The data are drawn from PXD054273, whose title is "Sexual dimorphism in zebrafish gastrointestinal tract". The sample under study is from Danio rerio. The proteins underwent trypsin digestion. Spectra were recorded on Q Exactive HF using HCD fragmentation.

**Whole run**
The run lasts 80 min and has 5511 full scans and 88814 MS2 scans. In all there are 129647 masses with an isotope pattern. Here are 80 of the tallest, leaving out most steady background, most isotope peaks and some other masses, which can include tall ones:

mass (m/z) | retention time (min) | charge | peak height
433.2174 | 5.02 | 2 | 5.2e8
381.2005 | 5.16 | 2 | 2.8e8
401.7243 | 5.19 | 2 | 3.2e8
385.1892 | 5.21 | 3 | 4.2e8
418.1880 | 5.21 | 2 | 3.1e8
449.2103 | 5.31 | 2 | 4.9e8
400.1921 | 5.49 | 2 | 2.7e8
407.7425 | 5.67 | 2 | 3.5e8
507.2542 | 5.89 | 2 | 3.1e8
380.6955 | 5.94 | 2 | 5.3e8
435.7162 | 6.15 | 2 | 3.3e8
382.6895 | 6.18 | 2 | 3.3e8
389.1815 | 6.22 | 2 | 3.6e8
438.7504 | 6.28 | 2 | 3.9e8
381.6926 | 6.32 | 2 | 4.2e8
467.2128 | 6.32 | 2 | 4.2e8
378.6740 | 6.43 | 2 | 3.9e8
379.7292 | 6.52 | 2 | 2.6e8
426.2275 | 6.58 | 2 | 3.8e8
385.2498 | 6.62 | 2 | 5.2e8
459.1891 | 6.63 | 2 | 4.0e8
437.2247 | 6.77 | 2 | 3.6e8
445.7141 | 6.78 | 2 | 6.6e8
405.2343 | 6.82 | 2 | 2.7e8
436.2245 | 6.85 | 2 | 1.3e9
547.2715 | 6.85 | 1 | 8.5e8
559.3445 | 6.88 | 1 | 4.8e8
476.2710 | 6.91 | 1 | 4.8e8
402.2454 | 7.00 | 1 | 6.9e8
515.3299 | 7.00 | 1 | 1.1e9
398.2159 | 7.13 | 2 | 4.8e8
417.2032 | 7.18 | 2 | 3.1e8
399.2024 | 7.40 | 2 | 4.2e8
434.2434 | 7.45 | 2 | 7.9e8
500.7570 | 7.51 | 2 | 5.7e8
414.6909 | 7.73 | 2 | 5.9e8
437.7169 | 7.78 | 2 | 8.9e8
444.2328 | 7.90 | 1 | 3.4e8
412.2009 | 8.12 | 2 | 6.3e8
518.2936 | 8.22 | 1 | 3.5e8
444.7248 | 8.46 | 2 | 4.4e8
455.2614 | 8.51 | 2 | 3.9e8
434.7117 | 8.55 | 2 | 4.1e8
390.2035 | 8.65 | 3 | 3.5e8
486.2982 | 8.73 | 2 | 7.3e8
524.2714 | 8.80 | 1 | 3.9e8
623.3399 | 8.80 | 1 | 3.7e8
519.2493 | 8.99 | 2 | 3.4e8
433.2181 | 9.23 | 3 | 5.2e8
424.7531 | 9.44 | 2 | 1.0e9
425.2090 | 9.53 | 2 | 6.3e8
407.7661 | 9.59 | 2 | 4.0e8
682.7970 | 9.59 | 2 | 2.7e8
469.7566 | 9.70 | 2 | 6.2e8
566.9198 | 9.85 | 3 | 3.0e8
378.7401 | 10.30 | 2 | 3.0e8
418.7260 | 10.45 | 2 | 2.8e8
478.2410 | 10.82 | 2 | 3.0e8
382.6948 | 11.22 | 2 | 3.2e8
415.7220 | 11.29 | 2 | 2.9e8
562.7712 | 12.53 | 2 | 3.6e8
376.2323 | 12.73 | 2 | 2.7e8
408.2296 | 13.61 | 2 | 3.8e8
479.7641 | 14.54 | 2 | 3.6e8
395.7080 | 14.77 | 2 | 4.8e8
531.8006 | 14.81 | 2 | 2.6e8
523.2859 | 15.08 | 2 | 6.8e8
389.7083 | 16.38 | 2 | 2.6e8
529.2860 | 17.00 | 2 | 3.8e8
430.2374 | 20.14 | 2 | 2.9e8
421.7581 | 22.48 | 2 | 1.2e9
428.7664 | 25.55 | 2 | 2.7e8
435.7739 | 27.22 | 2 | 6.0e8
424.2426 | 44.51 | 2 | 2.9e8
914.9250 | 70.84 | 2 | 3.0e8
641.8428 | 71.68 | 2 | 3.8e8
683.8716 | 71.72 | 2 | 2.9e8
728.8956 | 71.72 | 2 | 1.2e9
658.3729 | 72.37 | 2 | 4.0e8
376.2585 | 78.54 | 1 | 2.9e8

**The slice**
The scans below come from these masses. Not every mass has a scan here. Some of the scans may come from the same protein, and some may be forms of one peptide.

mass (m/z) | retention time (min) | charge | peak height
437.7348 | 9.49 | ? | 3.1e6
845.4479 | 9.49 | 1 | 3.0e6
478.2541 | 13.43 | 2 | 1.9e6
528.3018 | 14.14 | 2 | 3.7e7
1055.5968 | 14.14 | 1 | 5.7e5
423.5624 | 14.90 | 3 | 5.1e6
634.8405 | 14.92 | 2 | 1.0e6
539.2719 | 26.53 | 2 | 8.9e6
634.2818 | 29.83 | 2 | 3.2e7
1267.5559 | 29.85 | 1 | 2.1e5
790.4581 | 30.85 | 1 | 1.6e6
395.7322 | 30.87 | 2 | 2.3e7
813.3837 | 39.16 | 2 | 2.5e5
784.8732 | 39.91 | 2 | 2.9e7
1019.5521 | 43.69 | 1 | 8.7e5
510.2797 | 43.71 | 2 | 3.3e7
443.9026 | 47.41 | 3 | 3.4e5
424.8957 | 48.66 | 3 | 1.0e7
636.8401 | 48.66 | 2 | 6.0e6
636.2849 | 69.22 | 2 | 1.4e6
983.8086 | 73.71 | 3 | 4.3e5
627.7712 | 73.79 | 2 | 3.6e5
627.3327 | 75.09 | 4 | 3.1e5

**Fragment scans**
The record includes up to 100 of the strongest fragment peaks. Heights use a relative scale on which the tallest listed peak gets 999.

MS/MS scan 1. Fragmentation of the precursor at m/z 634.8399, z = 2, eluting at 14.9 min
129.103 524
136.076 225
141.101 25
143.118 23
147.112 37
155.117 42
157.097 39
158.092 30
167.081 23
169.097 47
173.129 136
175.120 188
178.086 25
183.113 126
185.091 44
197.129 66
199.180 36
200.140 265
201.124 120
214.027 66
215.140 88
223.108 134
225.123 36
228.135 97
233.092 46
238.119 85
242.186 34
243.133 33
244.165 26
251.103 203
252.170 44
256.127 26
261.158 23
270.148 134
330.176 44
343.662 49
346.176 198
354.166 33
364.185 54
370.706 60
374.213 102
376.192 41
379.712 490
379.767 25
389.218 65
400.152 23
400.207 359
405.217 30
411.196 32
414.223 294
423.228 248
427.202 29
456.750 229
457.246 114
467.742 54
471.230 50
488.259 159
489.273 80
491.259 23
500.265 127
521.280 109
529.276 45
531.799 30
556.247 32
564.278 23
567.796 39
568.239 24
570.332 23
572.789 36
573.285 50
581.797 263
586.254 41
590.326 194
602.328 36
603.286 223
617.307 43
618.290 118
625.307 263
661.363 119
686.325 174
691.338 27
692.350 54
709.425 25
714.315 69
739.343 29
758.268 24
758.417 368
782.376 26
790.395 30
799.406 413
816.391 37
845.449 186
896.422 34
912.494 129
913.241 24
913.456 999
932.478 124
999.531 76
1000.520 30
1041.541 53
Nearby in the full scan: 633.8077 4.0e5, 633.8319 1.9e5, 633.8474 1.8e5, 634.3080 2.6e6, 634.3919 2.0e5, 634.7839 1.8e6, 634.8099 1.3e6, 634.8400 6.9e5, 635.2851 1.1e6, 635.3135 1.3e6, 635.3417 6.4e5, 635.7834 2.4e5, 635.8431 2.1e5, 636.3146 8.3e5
Proposed peptide: NLKPFIEHDR
Chance of being right: 0.99
Protein: isopentenyl-diphosphate Delta-isomerase (idi1, F1QVG2)
Peak identities: y1 (175.120); y3 (427.202); y4 (556.247); y6 (816.391); y7 (913.456); y8 (1041.541); y8²⁺ (521.280); b2 (228.135); y1-NH3 (158.092); y7-NH3 (896.422); a2 (200.140)

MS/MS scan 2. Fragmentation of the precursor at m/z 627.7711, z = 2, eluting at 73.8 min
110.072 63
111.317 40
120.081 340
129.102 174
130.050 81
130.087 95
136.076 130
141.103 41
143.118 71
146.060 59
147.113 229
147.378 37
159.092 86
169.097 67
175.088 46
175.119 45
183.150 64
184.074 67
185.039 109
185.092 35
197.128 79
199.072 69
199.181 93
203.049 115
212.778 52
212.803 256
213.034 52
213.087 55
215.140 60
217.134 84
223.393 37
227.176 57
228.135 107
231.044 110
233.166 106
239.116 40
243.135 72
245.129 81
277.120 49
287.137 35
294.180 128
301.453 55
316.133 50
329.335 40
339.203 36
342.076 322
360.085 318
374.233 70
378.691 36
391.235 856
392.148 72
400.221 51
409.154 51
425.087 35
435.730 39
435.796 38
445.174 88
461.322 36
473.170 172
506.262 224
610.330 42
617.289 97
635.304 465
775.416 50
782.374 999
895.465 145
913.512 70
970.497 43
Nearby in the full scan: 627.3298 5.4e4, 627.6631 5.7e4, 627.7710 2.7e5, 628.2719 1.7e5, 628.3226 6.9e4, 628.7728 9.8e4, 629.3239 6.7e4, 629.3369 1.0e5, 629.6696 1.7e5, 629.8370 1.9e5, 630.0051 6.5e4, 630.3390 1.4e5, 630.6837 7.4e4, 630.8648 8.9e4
Proposed peptide: C[Pyro-carbamidomethyl]SELFEDPFK
Chance of being right: 0.75
Protein: MAM and LDL-receptor class A domain-containing protein 1 isoform X1 (wu:fb63a08, A0AC58HW96), if the peptide is right
Peak identities: y1 (147.113); y2 (294.180); y3 (391.235); y4 (506.262); y5 (635.304); y6 (782.374); y7 (895.465); b2 (231.044); b3 (360.085); b4 (473.170); y1-H2O (129.102); y1-NH3 (130.087); y5-H2O (617.289); b2-H2O (213.034); b3-H2O (342.076); a2 (203.049); a4 (445.174); int(DP-CO) (185.092); int(DP) (213.087); int(EL-CO) (215.140); int(PF-CO) (217.134); int(EL) (243.135); int(PF) (245.129); int(FE) (277.120); int(FED) (392.148); imm F (120.081)

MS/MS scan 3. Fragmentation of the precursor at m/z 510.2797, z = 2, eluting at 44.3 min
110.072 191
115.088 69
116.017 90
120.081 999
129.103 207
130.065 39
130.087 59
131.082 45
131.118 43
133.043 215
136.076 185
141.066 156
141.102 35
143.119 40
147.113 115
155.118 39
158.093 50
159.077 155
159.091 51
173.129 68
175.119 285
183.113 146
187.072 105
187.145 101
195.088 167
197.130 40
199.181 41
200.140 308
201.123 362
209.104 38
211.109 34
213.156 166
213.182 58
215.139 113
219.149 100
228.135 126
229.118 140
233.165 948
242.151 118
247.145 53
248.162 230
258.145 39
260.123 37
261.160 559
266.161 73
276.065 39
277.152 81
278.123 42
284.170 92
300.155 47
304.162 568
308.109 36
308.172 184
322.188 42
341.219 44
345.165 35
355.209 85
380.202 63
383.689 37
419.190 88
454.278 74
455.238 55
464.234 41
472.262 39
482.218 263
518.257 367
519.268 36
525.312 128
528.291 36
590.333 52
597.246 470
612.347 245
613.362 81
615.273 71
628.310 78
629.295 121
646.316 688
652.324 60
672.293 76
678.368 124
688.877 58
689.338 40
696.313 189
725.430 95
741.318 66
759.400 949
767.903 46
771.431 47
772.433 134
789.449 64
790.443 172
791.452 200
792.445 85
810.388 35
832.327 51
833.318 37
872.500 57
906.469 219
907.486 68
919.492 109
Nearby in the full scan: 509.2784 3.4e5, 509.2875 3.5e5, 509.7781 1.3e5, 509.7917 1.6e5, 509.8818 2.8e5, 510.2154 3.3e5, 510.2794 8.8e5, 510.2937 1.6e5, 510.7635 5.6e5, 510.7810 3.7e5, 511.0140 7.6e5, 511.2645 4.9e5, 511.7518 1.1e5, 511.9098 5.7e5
Proposed peptide: LFIQVDER
Chance of being right: 0.99
Protein: MAM and LDL-receptor class A domain-containing protein 1 isoform X1 (wu:fb63a08, A0AC58HW96)
Peak identities: y1 (175.119); y2 (304.162); y3 (419.190); y4 (518.257); y5 (646.316); y6 (759.400); y6²⁺ (380.202); y7 (906.469); b2 (261.160); y1-NH3 (158.093); y5-H2O (628.310); y5-NH3 (629.295); a2 (233.165); int(QV-CO) (200.140); int(QV) (228.135); int(IQ) (242.151); int(IQV) (341.219); imm F (120.081)
Probable second peptide in the scan: GHIFC[Carbamidomethyl]GC[Carbamidomethyl]VDC[Carbamidomethyl]FR, 3+, precursor 509.88. Ions: b2 (195.088); b3 (308.172); y2 (322.188); b4 (455.238); y3 (482.218); y4 (597.246); b5 (615.273); b6 (672.293); y5 (696.313); b7 (832.327)

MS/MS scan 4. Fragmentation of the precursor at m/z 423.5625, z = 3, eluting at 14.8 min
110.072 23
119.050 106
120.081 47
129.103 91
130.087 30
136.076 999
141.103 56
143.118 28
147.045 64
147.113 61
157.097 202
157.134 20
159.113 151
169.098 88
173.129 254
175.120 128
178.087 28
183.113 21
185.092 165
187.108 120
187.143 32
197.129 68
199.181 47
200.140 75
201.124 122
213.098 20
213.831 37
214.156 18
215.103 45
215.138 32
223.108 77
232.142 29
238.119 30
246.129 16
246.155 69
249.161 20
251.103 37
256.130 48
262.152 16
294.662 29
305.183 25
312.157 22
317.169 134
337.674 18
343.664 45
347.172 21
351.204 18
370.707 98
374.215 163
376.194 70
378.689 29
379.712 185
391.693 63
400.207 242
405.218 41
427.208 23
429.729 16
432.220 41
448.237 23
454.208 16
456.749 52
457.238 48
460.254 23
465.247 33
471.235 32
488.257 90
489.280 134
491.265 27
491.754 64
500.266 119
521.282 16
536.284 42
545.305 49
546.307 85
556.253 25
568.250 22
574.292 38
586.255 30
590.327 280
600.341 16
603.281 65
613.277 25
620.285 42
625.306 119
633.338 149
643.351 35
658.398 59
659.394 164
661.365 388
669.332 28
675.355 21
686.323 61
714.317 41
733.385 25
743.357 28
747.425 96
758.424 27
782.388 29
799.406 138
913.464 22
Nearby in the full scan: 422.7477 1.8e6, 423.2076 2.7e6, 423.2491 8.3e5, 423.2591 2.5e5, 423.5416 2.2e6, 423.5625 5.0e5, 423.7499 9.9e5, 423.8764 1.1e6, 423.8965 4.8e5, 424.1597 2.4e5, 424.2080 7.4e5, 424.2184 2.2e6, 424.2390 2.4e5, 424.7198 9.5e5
Same neutral mass as scan 1, in a different charge state and at about the same time. Shared peaks include scan 1's y1, y3, y4, y7 and y8²⁺.
Proposed peptide: NLKPFIEHDR
Chance of being right: 0.90
Protein: isopentenyl-diphosphate Delta-isomerase (idi1, F1QVG2)
Peak identities: y1 (175.120); y3 (427.208); y4 (556.253); y5 (669.332); y7 (913.464); y7²⁺ (457.238); y8²⁺ (521.282); b5 (600.341); y7-H2O²⁺ (448.237); a2 (200.140); imm H (110.072); imm F (120.081)

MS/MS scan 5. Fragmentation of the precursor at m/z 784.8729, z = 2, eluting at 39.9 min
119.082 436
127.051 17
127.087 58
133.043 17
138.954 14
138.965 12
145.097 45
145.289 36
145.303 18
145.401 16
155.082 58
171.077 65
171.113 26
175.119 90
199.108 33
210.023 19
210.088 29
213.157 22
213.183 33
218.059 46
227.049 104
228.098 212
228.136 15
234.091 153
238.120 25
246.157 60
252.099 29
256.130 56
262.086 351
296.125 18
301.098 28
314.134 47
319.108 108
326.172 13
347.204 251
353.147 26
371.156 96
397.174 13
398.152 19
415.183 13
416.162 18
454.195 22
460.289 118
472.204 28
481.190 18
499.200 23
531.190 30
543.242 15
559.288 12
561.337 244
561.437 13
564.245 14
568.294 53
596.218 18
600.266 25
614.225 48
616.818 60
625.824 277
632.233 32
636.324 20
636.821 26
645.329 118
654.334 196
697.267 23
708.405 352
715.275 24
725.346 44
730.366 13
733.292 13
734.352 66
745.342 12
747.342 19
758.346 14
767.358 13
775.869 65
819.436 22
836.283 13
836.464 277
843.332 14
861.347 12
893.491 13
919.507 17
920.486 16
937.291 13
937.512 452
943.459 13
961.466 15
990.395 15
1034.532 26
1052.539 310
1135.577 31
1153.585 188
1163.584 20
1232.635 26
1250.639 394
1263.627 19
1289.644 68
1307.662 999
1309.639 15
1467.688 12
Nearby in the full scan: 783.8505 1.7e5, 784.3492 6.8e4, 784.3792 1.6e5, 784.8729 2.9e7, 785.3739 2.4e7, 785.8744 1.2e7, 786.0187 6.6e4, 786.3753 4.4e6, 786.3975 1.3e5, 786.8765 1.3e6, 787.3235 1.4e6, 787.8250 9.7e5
Proposed peptide: TC[Carbamidomethyl]GPTDTQFTITAR
Chance of being right: 0.99
Protein: MAM and LDL-receptor class A domain-containing protein 1 isoform X1 (wu:fb63a08, A0AC58HW96)
Peak identities: y1 (175.119); y2 (246.157); y3 (347.204); y4 (460.289); y5 (561.337); y6 (708.405); y7 (836.464); y8 (937.512); y9 (1052.539); y10 (1153.585); y11 (1250.639); y11²⁺ (625.824); y12 (1307.662); y12²⁺ (654.334); y13 (1467.688); y13²⁺ (734.352); b2 (262.086); b3 (319.108); b4 (416.162); b6 (632.233); b8 (861.347); y7-NH3 (819.436); y8-H2O (919.507); y8-NH3 (920.486); y9-H2O (1034.532); y10-H2O (1135.577); y10-H2O²⁺ (568.294); y11-H2O (1232.635); y11-H2O²⁺ (616.818); y12-H2O (1289.644); y12-H2O²⁺ (645.329); y13-H2O²⁺ (725.346); b3-H2O (301.098); b4-H2O (398.152); b5-H2O (499.200); b6-H2O (614.225); b7-H2O (715.275); b8-H2O (843.332); b9-H2O (990.395); a2 (234.091); precursor-H2O²⁺ (775.869); int(GP-CO) (127.087); int(GP) (155.082); int(PT-CO) (171.113); int(PT) (199.108); int(C[Carbamidomethyl]G) (218.059); int(GPT-H2O) (238.120); int(GPT) (256.130); int(PTD-H2O) (296.125); int(PTD) (314.134); int(GPTD) (371.156); int(PTDT) (415.183); int(PTDTQ) (543.242); imm C(cam) (133.043)

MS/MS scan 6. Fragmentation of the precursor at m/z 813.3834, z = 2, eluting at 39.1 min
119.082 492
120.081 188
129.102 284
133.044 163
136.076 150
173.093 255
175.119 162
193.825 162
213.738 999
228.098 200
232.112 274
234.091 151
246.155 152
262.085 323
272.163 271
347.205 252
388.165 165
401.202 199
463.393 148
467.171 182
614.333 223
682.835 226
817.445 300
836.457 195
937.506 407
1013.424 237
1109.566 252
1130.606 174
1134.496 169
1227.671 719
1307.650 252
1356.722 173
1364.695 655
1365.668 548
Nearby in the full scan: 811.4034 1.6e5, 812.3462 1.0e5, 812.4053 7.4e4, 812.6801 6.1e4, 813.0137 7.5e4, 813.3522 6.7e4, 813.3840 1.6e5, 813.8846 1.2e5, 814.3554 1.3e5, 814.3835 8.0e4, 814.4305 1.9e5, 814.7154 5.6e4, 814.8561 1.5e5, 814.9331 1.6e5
Against scan 5, this peptide measures about 57.02 Da heavier. Shared peaks include that scan's b2, y1, y2, y3, y7 and y8. Shifted by that mass, divided by the ion's charge: that scan's y9 to 1109.566, y11 to 1307.650, y12 to 1364.695, y12²⁺ to 682.835.
Proposed peptide: TC[Carbamidomethyl]GPTD[Carbamidomethyl]TQFTITAR
Chance of being right: 0.90
Protein: MAM and LDL-receptor class A domain-containing protein 1 isoform X1 (wu:fb63a08, A0AC58HW96)
Peak identities: y1 (175.119); y2 (246.155); y3 (347.205); y7 (836.457); y8 (937.506); y9 (1109.566); y11 (1307.650); y12 (1364.695); y12²⁺ (682.835); b2 (262.085); a2 (234.091); imm F (120.081); imm C(cam) (133.044)

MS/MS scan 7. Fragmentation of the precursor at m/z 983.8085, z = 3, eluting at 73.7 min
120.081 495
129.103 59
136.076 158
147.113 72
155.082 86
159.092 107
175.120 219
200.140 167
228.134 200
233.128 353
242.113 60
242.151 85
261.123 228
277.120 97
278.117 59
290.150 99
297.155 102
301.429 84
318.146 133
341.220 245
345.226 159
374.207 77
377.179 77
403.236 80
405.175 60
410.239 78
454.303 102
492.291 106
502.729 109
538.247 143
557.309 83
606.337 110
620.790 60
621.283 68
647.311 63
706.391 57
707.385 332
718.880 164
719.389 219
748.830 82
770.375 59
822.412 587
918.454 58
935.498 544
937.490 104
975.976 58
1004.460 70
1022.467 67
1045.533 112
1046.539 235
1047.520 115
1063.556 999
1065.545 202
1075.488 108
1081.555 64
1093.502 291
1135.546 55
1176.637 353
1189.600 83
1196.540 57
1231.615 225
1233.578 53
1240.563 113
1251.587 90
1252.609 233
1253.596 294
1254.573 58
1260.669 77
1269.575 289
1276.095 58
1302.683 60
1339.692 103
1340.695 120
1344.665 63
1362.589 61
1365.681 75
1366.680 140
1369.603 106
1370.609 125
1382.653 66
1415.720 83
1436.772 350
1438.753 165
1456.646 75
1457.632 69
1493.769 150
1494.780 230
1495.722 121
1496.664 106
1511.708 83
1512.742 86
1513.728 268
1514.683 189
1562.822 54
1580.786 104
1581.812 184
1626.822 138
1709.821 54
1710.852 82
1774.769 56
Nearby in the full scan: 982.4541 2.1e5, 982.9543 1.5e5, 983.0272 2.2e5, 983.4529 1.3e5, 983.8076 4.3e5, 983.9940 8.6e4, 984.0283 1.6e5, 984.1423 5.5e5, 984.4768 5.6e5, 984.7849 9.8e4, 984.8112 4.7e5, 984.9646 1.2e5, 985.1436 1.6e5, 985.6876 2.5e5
Proposed peptide: LPAQFGSSM[Oxidation]SAFESGPYIQLDTNFGLR
Chance of being right: 0.99
Protein: MAM and LDL-receptor class A domain-containing protein 1 isoform X1 (wu:fb63a08, A0AC58HW96)
Peak identities: y1 (175.120); y3 (345.226); y4 (492.291); y5 (606.337); y6 (707.385); y7 (822.412); y8 (935.498); y9 (1063.556); y10 (1176.637); y11 (1339.692); y12 (1436.772); y12²⁺ (718.880); y13 (1493.769); y14 (1580.786); y15 (1709.821); b4 (410.239); b5 (557.309); b10 (1022.467); b11 (1093.502); b12 (1240.563); b13 (1369.603); b14 (1456.646); y8-NH3 (918.454); y9-H2O (1045.533); y9-NH3 (1046.539); y14-H2O (1562.822); b8-H2O (770.375); b10-H2O (1004.460); b11-H2O (1075.488); b15-NH3 (1496.664); int(GP) (155.082); int(PY-CO) (233.128); int(SGP) (242.113); int(IQ) (242.151); int(PY) (261.123); int(FE) (277.120); int(PAQ) (297.155); int(GPY) (318.146); int(PYI) (374.207); int(SGPY) (405.175); imm F (120.081); imm Y (136.076); y11 iso1 (1340.695); b13 iso1 (1370.609); y13 iso1 (1494.780)

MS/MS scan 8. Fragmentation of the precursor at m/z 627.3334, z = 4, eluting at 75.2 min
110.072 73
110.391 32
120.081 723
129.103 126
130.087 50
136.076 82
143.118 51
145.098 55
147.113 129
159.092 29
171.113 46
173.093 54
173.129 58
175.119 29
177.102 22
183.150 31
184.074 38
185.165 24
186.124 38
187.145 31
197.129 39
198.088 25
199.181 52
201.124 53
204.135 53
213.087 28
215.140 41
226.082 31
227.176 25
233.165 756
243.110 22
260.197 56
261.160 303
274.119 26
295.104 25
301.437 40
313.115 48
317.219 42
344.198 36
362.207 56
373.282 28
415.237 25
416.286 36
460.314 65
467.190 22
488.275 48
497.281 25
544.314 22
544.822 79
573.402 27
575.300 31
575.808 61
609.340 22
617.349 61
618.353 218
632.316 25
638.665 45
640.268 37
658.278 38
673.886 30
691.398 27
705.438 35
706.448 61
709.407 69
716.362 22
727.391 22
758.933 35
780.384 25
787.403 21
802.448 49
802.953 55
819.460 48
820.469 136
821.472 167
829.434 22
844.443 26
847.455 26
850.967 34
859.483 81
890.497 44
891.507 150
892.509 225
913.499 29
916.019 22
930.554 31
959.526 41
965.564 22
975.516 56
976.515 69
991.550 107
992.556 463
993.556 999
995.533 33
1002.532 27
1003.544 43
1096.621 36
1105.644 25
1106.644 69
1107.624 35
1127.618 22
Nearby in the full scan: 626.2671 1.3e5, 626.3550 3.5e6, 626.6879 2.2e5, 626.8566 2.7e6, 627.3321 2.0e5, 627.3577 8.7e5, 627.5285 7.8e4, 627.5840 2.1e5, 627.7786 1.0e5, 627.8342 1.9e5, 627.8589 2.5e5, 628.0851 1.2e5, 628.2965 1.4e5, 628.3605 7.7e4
Proposed peptide: QNSATSSLNSVALHMEGLHIVIGK
Chance of being right: 0.90
Protein: MAM and LDL-receptor class A domain-containing protein 1 isoform X1 (wu:fb63a08, A0AC58HW96)
Peak identities: y1 (147.113); y2 (204.135); y3 (317.219); y4 (416.286); y9 (965.564); y10 (1096.621); y11²⁺ (617.349); y12²⁺ (673.886); y13²⁺ (709.407); y14²⁺ (758.933); y15²⁺ (802.448); y16²⁺ (859.483); y17²⁺ (916.019); y18²⁺ (959.526); b2 (243.110); b23³⁺ (787.403); y1-H2O (129.103); y1-NH3 (130.087); y2-H2O (186.124); y16-NH3²⁺ (850.967); b2-NH3 (226.082); b3-NH3 (313.115); b7-H2O (658.278); imm H (110.072); y15²⁺ iso1 (802.953)

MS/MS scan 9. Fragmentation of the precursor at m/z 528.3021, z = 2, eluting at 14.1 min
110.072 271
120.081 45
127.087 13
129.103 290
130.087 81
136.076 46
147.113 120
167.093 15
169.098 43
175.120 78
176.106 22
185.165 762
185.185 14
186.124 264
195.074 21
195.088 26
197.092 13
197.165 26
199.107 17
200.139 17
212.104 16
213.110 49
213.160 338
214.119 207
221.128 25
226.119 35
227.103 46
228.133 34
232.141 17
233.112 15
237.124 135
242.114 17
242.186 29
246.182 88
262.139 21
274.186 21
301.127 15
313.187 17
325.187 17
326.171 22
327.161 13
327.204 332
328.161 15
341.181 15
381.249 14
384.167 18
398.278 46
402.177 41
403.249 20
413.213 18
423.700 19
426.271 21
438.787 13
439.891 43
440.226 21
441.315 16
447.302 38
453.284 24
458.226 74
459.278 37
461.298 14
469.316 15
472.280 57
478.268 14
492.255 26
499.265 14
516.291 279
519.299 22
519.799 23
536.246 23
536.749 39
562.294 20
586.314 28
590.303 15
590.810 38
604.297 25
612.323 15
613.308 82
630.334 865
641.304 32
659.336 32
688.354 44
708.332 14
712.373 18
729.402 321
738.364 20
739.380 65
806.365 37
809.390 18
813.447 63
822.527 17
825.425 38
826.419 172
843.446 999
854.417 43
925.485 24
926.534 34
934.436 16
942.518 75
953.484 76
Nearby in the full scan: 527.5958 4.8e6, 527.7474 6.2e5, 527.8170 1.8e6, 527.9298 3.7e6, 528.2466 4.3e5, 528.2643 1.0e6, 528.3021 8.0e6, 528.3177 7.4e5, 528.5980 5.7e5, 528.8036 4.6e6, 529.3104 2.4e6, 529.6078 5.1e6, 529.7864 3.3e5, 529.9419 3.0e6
Proposed peptide: LVNVNGGQVR
Chance of being right: 0.99
Protein: MAM and LDL-receptor class A domain-containing protein 1 isoform X1 (wu:fb63a08, A0AC58HW96)
Peak identities: y1 (175.120); y2 (274.186); y5 (516.291); y6 (630.334); y7 (729.402); y8 (843.446); y9 (942.518); b2 (213.160); b3 (327.204); b4 (426.271); y5-NH3 (499.265); y6-NH3 (613.308); y7-NH3 (712.373); y8-NH3 (826.419); y9-NH3 (925.485); a2 (185.165); a4 (398.278); precursor-H2O²⁺ (519.299); int(VN-CO) (186.124); int(QV-CO) (200.139); int(VN) (214.119); int(QV) (228.133); int(VNV) (313.187); int(NVN) (328.161); precursor-H2O²⁺ iso1 (519.799)

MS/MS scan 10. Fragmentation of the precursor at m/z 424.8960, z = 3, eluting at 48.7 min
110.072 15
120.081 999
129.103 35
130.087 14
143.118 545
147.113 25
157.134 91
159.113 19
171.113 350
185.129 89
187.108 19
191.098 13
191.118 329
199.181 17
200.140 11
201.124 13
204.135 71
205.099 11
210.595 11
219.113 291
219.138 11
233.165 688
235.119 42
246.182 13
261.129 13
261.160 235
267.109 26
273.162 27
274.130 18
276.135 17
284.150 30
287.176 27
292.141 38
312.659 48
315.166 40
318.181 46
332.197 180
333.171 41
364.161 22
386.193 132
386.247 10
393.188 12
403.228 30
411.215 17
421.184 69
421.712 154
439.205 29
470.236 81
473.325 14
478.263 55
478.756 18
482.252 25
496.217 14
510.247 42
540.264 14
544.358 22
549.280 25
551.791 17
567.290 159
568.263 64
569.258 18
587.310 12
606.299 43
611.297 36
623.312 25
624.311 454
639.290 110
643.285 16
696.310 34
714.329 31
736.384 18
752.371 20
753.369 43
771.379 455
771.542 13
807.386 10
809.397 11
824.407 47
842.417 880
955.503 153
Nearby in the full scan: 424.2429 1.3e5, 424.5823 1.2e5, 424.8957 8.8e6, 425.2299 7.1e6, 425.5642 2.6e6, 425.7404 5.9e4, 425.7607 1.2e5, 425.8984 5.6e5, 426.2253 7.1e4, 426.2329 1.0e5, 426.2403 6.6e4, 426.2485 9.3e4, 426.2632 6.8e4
Proposed peptide: VAFIAFGPHEGK
Chance of being right: 0.99
Protein: Large ribosomal subunit protein eL14 (rpl14, Q6DRN7)
Peak identities: y1 (147.113); y2 (204.135); y4 (470.236); y5 (567.290); y5²⁺ (284.150); y6 (624.311); y6²⁺ (312.659); y7 (771.379); y7²⁺ (386.193); y8 (842.417); y8²⁺ (421.712); y9 (955.503); y10²⁺ (551.791); y11²⁺ (587.310); b2 (171.113); b3 (318.181); y1-H2O (129.103); y1-NH3 (130.087); y2-NH3 (187.108); y3-H2O (315.166); y5-H2O (549.280); y6-H2O (606.299); y7-H2O (753.369); y8-H2O (824.407); a2 (143.118); int(IA-CO) (157.134); int(IA) (185.129); int(AF-CO) (191.118); int(FG) (205.099); int(AF) (219.113); int(FI-CO) (233.165); int(PH) (235.119); int(FI) (261.160); int(HE) (267.109); int(AFG) (276.135); int(GPH) (292.141); int(AFI) (332.197); int(PHE) (364.161); int(GPHE) (421.184); imm H (110.072); imm F (120.081)

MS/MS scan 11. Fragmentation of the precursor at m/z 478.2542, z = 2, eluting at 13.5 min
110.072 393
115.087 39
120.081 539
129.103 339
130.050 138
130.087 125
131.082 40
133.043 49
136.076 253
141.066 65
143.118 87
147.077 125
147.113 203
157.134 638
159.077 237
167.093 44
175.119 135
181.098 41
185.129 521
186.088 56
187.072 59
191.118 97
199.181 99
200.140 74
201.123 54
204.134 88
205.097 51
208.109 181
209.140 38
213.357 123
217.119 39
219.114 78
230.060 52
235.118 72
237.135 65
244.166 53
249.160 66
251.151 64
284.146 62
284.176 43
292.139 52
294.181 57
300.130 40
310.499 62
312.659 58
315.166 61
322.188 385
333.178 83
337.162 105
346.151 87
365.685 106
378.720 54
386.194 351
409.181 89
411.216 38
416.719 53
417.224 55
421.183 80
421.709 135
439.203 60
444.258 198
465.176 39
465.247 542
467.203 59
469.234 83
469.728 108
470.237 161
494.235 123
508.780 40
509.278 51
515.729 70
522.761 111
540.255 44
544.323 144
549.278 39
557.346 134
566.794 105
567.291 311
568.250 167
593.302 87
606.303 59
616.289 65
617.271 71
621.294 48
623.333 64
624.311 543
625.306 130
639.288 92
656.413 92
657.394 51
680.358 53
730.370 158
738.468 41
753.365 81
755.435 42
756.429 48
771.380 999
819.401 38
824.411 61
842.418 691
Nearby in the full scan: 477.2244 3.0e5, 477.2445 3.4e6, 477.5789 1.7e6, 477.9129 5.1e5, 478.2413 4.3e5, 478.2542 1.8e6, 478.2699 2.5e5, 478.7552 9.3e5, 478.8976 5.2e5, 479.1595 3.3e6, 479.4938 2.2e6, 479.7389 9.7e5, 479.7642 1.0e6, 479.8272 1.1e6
Relative to scan 10, this peptide measures about 317.17 Da lighter. The peaks in common include scan 10's y5, y5²⁺, y6, y6²⁺, y7, y7²⁺, y8 and y8²⁺.
Proposed peptide: IAFGPHEGK
Chance of being right: 0.99
Protein: Large ribosomal subunit protein eL14 (rpl14, Q6DRN7)
Peak identities: y1 (147.113); y2 (204.134); y3 (333.178); y4 (470.237); y5 (567.291); y5²⁺ (284.146); y6 (624.311); y6²⁺ (312.659); y7 (771.380); y7²⁺ (386.194); y8 (842.418); y8²⁺ (421.709); b2 (185.129); b6 (623.333); y1-H2O (129.103); y1-NH3 (130.087); y3-H2O (315.166); y5-H2O (549.278); y6-H2O (606.303); y7-H2O (753.365); y8-H2O (824.411); a2 (157.134); int(EG-CO) (159.077); int(EG) (187.072); int(AF-CO) (191.118); int(FG) (205.097); int(AF) (219.114); int(PH) (235.118); int(GPH) (292.139); int(GPHE) (421.183); imm H (110.072); imm F (120.081)

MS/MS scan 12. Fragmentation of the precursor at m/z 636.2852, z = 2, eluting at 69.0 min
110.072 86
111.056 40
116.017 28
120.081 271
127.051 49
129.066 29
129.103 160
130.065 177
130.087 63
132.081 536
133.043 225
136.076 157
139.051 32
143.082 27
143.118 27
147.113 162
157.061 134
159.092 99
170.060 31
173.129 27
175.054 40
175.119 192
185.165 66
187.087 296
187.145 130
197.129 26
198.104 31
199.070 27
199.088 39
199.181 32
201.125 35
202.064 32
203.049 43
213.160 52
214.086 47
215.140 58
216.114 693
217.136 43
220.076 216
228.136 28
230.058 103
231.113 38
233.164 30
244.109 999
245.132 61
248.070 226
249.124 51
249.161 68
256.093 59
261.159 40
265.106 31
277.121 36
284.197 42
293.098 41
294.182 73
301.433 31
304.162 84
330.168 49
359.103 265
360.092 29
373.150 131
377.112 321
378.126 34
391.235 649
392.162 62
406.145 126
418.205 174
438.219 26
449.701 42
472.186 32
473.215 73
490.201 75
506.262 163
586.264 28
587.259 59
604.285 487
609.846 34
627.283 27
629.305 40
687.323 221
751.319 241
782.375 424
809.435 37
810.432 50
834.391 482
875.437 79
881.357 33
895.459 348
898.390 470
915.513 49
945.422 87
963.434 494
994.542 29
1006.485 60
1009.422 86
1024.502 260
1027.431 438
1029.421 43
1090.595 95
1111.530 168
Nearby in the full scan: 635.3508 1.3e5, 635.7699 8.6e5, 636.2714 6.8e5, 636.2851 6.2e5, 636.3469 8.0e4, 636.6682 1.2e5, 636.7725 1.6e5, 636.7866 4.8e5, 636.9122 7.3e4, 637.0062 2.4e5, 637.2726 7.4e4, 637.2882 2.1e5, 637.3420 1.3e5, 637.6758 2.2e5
Proposed peptide: C[Carbamidomethyl]SELFEDPFK
Chance of being right: 0.99
Protein: MAM and LDL-receptor class A domain-containing protein 1 isoform X1 (wu:fb63a08, A0AC58HW96)
Peak identities: y1 (147.113); y2 (294.182); y3 (391.235); y4 (506.262); y6 (782.375); y7 (895.459); y8 (1024.502); y9 (1111.530); b2 (248.070); b3 (377.112); b4 (490.201); y1-H2O (129.103); y1-NH3 (130.087); y8-H2O (1006.485); b2-H2O (230.058); b3-H2O (359.103); b4-H2O (472.186); a1 (133.043); a2 (220.076); precursor-H2O²⁺ (627.283); int(SEL) (330.168); imm F (120.081)
Probable second peptide in the scan: GWEFM[Oxidation]WNER, 2+, precursor 635.77. Ions: y1 (175.119); b2 (244.109); y2 (304.162); b3 (373.150); y3 (418.205); y4 (604.285); y5 (751.319); y6 (898.390); y7 (1027.431)

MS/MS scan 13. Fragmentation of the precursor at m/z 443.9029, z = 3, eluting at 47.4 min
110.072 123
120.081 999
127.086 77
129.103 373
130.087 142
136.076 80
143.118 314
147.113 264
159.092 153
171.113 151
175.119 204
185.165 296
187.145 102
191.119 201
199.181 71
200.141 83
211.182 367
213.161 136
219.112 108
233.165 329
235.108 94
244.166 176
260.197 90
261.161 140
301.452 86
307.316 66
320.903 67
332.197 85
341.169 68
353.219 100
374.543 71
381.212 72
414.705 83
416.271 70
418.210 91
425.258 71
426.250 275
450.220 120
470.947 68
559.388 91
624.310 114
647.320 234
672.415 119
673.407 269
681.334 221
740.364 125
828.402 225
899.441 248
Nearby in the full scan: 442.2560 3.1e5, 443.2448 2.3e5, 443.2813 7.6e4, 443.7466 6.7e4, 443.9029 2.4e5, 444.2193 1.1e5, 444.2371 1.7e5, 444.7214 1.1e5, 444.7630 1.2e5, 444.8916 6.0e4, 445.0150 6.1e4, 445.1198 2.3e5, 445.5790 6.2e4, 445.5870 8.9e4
Proposed peptide: VAFIAFGPH[Carbamidomethyl]EGK
Chance of being right: 0.50
Competing matches: VAFIAFGPHE[Carbamidomethyl]GK (0.20)
Protein: Large ribosomal subunit protein eL14 (rpl14, Q6DRN7), if the peptide is right
Peak identities under the best match: y1 (147.113); y5 (624.310); y6 (681.334); y6²⁺ (341.169); y7 (828.402); y7²⁺ (414.705); y8 (899.441); y8²⁺ (450.220); b2 (171.113); y1-H2O (129.103); y1-NH3 (130.087); a2 (143.118); int(AFI) (332.197); imm H (110.072); imm F (120.081)

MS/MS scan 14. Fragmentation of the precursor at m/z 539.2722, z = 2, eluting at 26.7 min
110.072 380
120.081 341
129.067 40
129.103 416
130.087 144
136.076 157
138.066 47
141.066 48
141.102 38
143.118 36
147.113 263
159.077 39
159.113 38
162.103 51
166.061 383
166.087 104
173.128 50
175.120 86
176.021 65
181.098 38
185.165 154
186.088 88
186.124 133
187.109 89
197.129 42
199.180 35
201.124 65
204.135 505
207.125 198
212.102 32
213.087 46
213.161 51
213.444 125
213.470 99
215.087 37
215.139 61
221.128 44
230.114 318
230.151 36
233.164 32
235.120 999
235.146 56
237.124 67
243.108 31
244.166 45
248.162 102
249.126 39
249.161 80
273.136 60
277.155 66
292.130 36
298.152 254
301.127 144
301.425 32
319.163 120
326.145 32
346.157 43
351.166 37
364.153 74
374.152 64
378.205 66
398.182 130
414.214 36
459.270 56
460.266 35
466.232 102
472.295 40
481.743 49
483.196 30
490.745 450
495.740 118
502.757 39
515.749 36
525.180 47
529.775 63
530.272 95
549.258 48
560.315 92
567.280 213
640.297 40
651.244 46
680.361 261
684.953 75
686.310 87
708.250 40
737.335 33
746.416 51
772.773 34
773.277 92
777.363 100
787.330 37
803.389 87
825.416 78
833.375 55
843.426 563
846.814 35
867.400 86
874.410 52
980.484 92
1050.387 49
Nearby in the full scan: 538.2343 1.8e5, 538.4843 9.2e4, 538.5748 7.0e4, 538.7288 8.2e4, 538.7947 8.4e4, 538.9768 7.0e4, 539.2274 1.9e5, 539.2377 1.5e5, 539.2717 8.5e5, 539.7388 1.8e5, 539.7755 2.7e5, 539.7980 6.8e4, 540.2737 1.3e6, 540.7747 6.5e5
Proposed peptide: PHYITFDGK
Chance of being right: 0.99
Protein: MAM and LDL-receptor class A domain-containing protein 1 isoform X1 (wu:fb63a08, A0AC58HW96)
Peak identities: y1 (147.113); y2 (204.135); y3 (319.163); y4 (466.232); y5 (567.280); y6 (680.361); y7 (843.426); y8 (980.484); y8²⁺ (490.745); b2 (235.120); b3 (398.182); b7 (874.410); y1-H2O (129.103); y1-NH3 (130.087); y2-H2O (186.124); y2-NH3 (187.109); y7-H2O (825.416); y8-H2O²⁺ (481.743); a2 (207.125); precursor-H2O²⁺ (530.272); int(IT-H2O) (197.129); int(IT) (215.139); int(TF-CO) (221.128); int(TF) (249.126); int(YI-CO) (249.161); int(HY-CO) (273.136); int(YI) (277.155); int(HY) (301.127); int(TFD) (364.153); int(YIT) (378.205); int(HYI) (414.214); imm H (110.072); imm F (120.081); imm Y (136.076)

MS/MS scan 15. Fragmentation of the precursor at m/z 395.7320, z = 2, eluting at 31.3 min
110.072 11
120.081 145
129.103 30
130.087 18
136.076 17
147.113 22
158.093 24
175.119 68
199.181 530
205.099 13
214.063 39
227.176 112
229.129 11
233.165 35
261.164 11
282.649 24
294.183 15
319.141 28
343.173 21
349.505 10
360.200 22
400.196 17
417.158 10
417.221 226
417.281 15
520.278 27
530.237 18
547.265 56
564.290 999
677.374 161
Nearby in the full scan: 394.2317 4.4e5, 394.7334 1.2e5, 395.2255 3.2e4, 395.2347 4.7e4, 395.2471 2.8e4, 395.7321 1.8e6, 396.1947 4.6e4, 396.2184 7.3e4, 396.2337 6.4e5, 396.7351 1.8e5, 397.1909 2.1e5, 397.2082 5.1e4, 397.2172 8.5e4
Proposed peptide: LLFGNAR
Chance of being right: 0.99
Protein: MAM and LDL-receptor class A domain-containing protein 1 isoform X1 (wu:fb63a08, A0AC58HW96)
Peak identities: y1 (175.119); y3 (360.200); y4 (417.221); y5 (564.290); y5²⁺ (282.649); y6 (677.374); b2 (227.176); y1-NH3 (158.093); y2-NH3 (229.129); y3-NH3 (343.173); y4-NH3 (400.196); y5-NH3 (547.265); a2 (199.181); int(FG) (205.099); int(FGN) (319.141); imm F (120.081)

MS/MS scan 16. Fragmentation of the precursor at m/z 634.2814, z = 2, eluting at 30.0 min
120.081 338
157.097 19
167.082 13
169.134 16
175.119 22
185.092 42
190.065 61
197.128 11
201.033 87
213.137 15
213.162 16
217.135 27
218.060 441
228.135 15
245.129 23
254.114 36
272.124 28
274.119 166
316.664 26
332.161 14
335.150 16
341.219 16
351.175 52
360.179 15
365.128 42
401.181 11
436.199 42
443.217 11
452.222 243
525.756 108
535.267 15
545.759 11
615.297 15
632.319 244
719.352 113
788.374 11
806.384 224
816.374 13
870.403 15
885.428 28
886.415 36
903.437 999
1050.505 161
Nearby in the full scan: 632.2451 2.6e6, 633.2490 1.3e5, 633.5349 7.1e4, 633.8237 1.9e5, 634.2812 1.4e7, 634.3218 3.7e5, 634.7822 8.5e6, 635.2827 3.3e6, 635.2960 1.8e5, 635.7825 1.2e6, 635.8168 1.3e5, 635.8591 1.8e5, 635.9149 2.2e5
Proposed peptide: GC[Carbamidomethyl]FPSSPVTC[Carbamidomethyl]R
Chance of being right: 0.99
Protein: MAM and LDL-receptor class A domain-containing protein 1 isoform X1 (wu:fb63a08, A0AC58HW96)
Peak identities: y1 (175.119); y2 (335.150); y3 (436.199); y4 (535.267); y5 (632.319); y5²⁺ (316.664); y6 (719.352); y6²⁺ (360.179); y7 (806.384); y8 (903.437); y8²⁺ (452.222); y9 (1050.505); y9²⁺ (525.756); b2 (218.060); b3 (365.128); y5-NH3 (615.297); y6-H2O²⁺ (351.175); y7-H2O (788.374); y8-H2O (885.428); y8-NH3 (886.415); y8-H2O²⁺ (443.217); a2 (190.065); int(PS-CO) (157.097); int(PS-H2O) (167.082); int(PV-CO) (169.134); int(PS) (185.092); int(PV) (197.128); int(FP-CO) (217.135); int(FP) (245.129); int(PSS-H2O) (254.114); int(PSS) (272.124); int(FPS) (332.161); imm F (120.081)

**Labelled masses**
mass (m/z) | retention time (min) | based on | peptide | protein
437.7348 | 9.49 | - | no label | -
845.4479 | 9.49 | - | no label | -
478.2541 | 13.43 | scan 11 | IAFGPHEGK | rpl14
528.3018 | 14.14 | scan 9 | LVNVNGGQVR | wu:fb63a08
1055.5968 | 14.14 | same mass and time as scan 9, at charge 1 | LVNVNGGQVR | wu:fb63a08
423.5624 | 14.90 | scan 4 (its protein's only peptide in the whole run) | NLKPFIEHDR | idi1 (rests on one peptide)
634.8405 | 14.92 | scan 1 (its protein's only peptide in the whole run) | NLKPFIEHDR | idi1 (rests on one peptide)
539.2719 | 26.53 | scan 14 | PHYITFDGK | wu:fb63a08
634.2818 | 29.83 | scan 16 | GC[Carbamidomethyl]FPSSPVTC[Carbamidomethyl]R | wu:fb63a08
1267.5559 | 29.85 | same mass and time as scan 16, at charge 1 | GC[Carbamidomethyl]FPSSPVTC[Carbamidomethyl]R | wu:fb63a08
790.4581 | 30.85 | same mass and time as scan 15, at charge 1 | LLFGNAR | wu:fb63a08
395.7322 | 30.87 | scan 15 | LLFGNAR | wu:fb63a08
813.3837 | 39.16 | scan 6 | TC[Carbamidomethyl]GPTD[Carbamidomethyl]TQFTITAR | wu:fb63a08
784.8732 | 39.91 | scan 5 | TC[Carbamidomethyl]GPTDTQFTITAR | wu:fb63a08
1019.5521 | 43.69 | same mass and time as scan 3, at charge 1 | LFIQVDER | wu:fb63a08
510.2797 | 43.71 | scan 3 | LFIQVDER | wu:fb63a08
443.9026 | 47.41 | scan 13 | VAFIAFGPH[Carbamidomethyl]EGK (only a guess) | rpl14, if the peptide is right
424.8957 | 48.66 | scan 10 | VAFIAFGPHEGK | rpl14
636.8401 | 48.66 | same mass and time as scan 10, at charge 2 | VAFIAFGPHEGK | rpl14
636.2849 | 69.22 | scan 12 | C[Carbamidomethyl]SELFEDPFK | wu:fb63a08
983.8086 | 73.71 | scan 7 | LPAQFGSSM[Oxidation]SAFESGPYIQLDTNFGLR | wu:fb63a08
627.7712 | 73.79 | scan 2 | C[Pyro-carbamidomethyl]SELFEDPFK (uncertain) | wu:fb63a08, if the peptide is right
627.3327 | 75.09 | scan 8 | QNSATSSLNSVALHMEGLHIVIGK | wu:fb63a08

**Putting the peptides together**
- Scans 3, 5, 6, 7, 8, 9, 12, 14, 15 and 16: 9 peptides of MAM and LDL-receptor class A domain-containing protein 1 isoform X1 (wu:fb63a08, A0AC58HW96). These scans cover residues 582-592, 597-605, 620-633, 638-661, 664-715 and 784-793 of its 3024 residues. Scan 2 may belong here too.
- Scans 10 and 11: 2 peptides of Large ribosomal subunit protein eL14 (rpl14, Q6DRN7). These scans cover residues 12-23 of its 139 residues. Scan 13 may belong here too.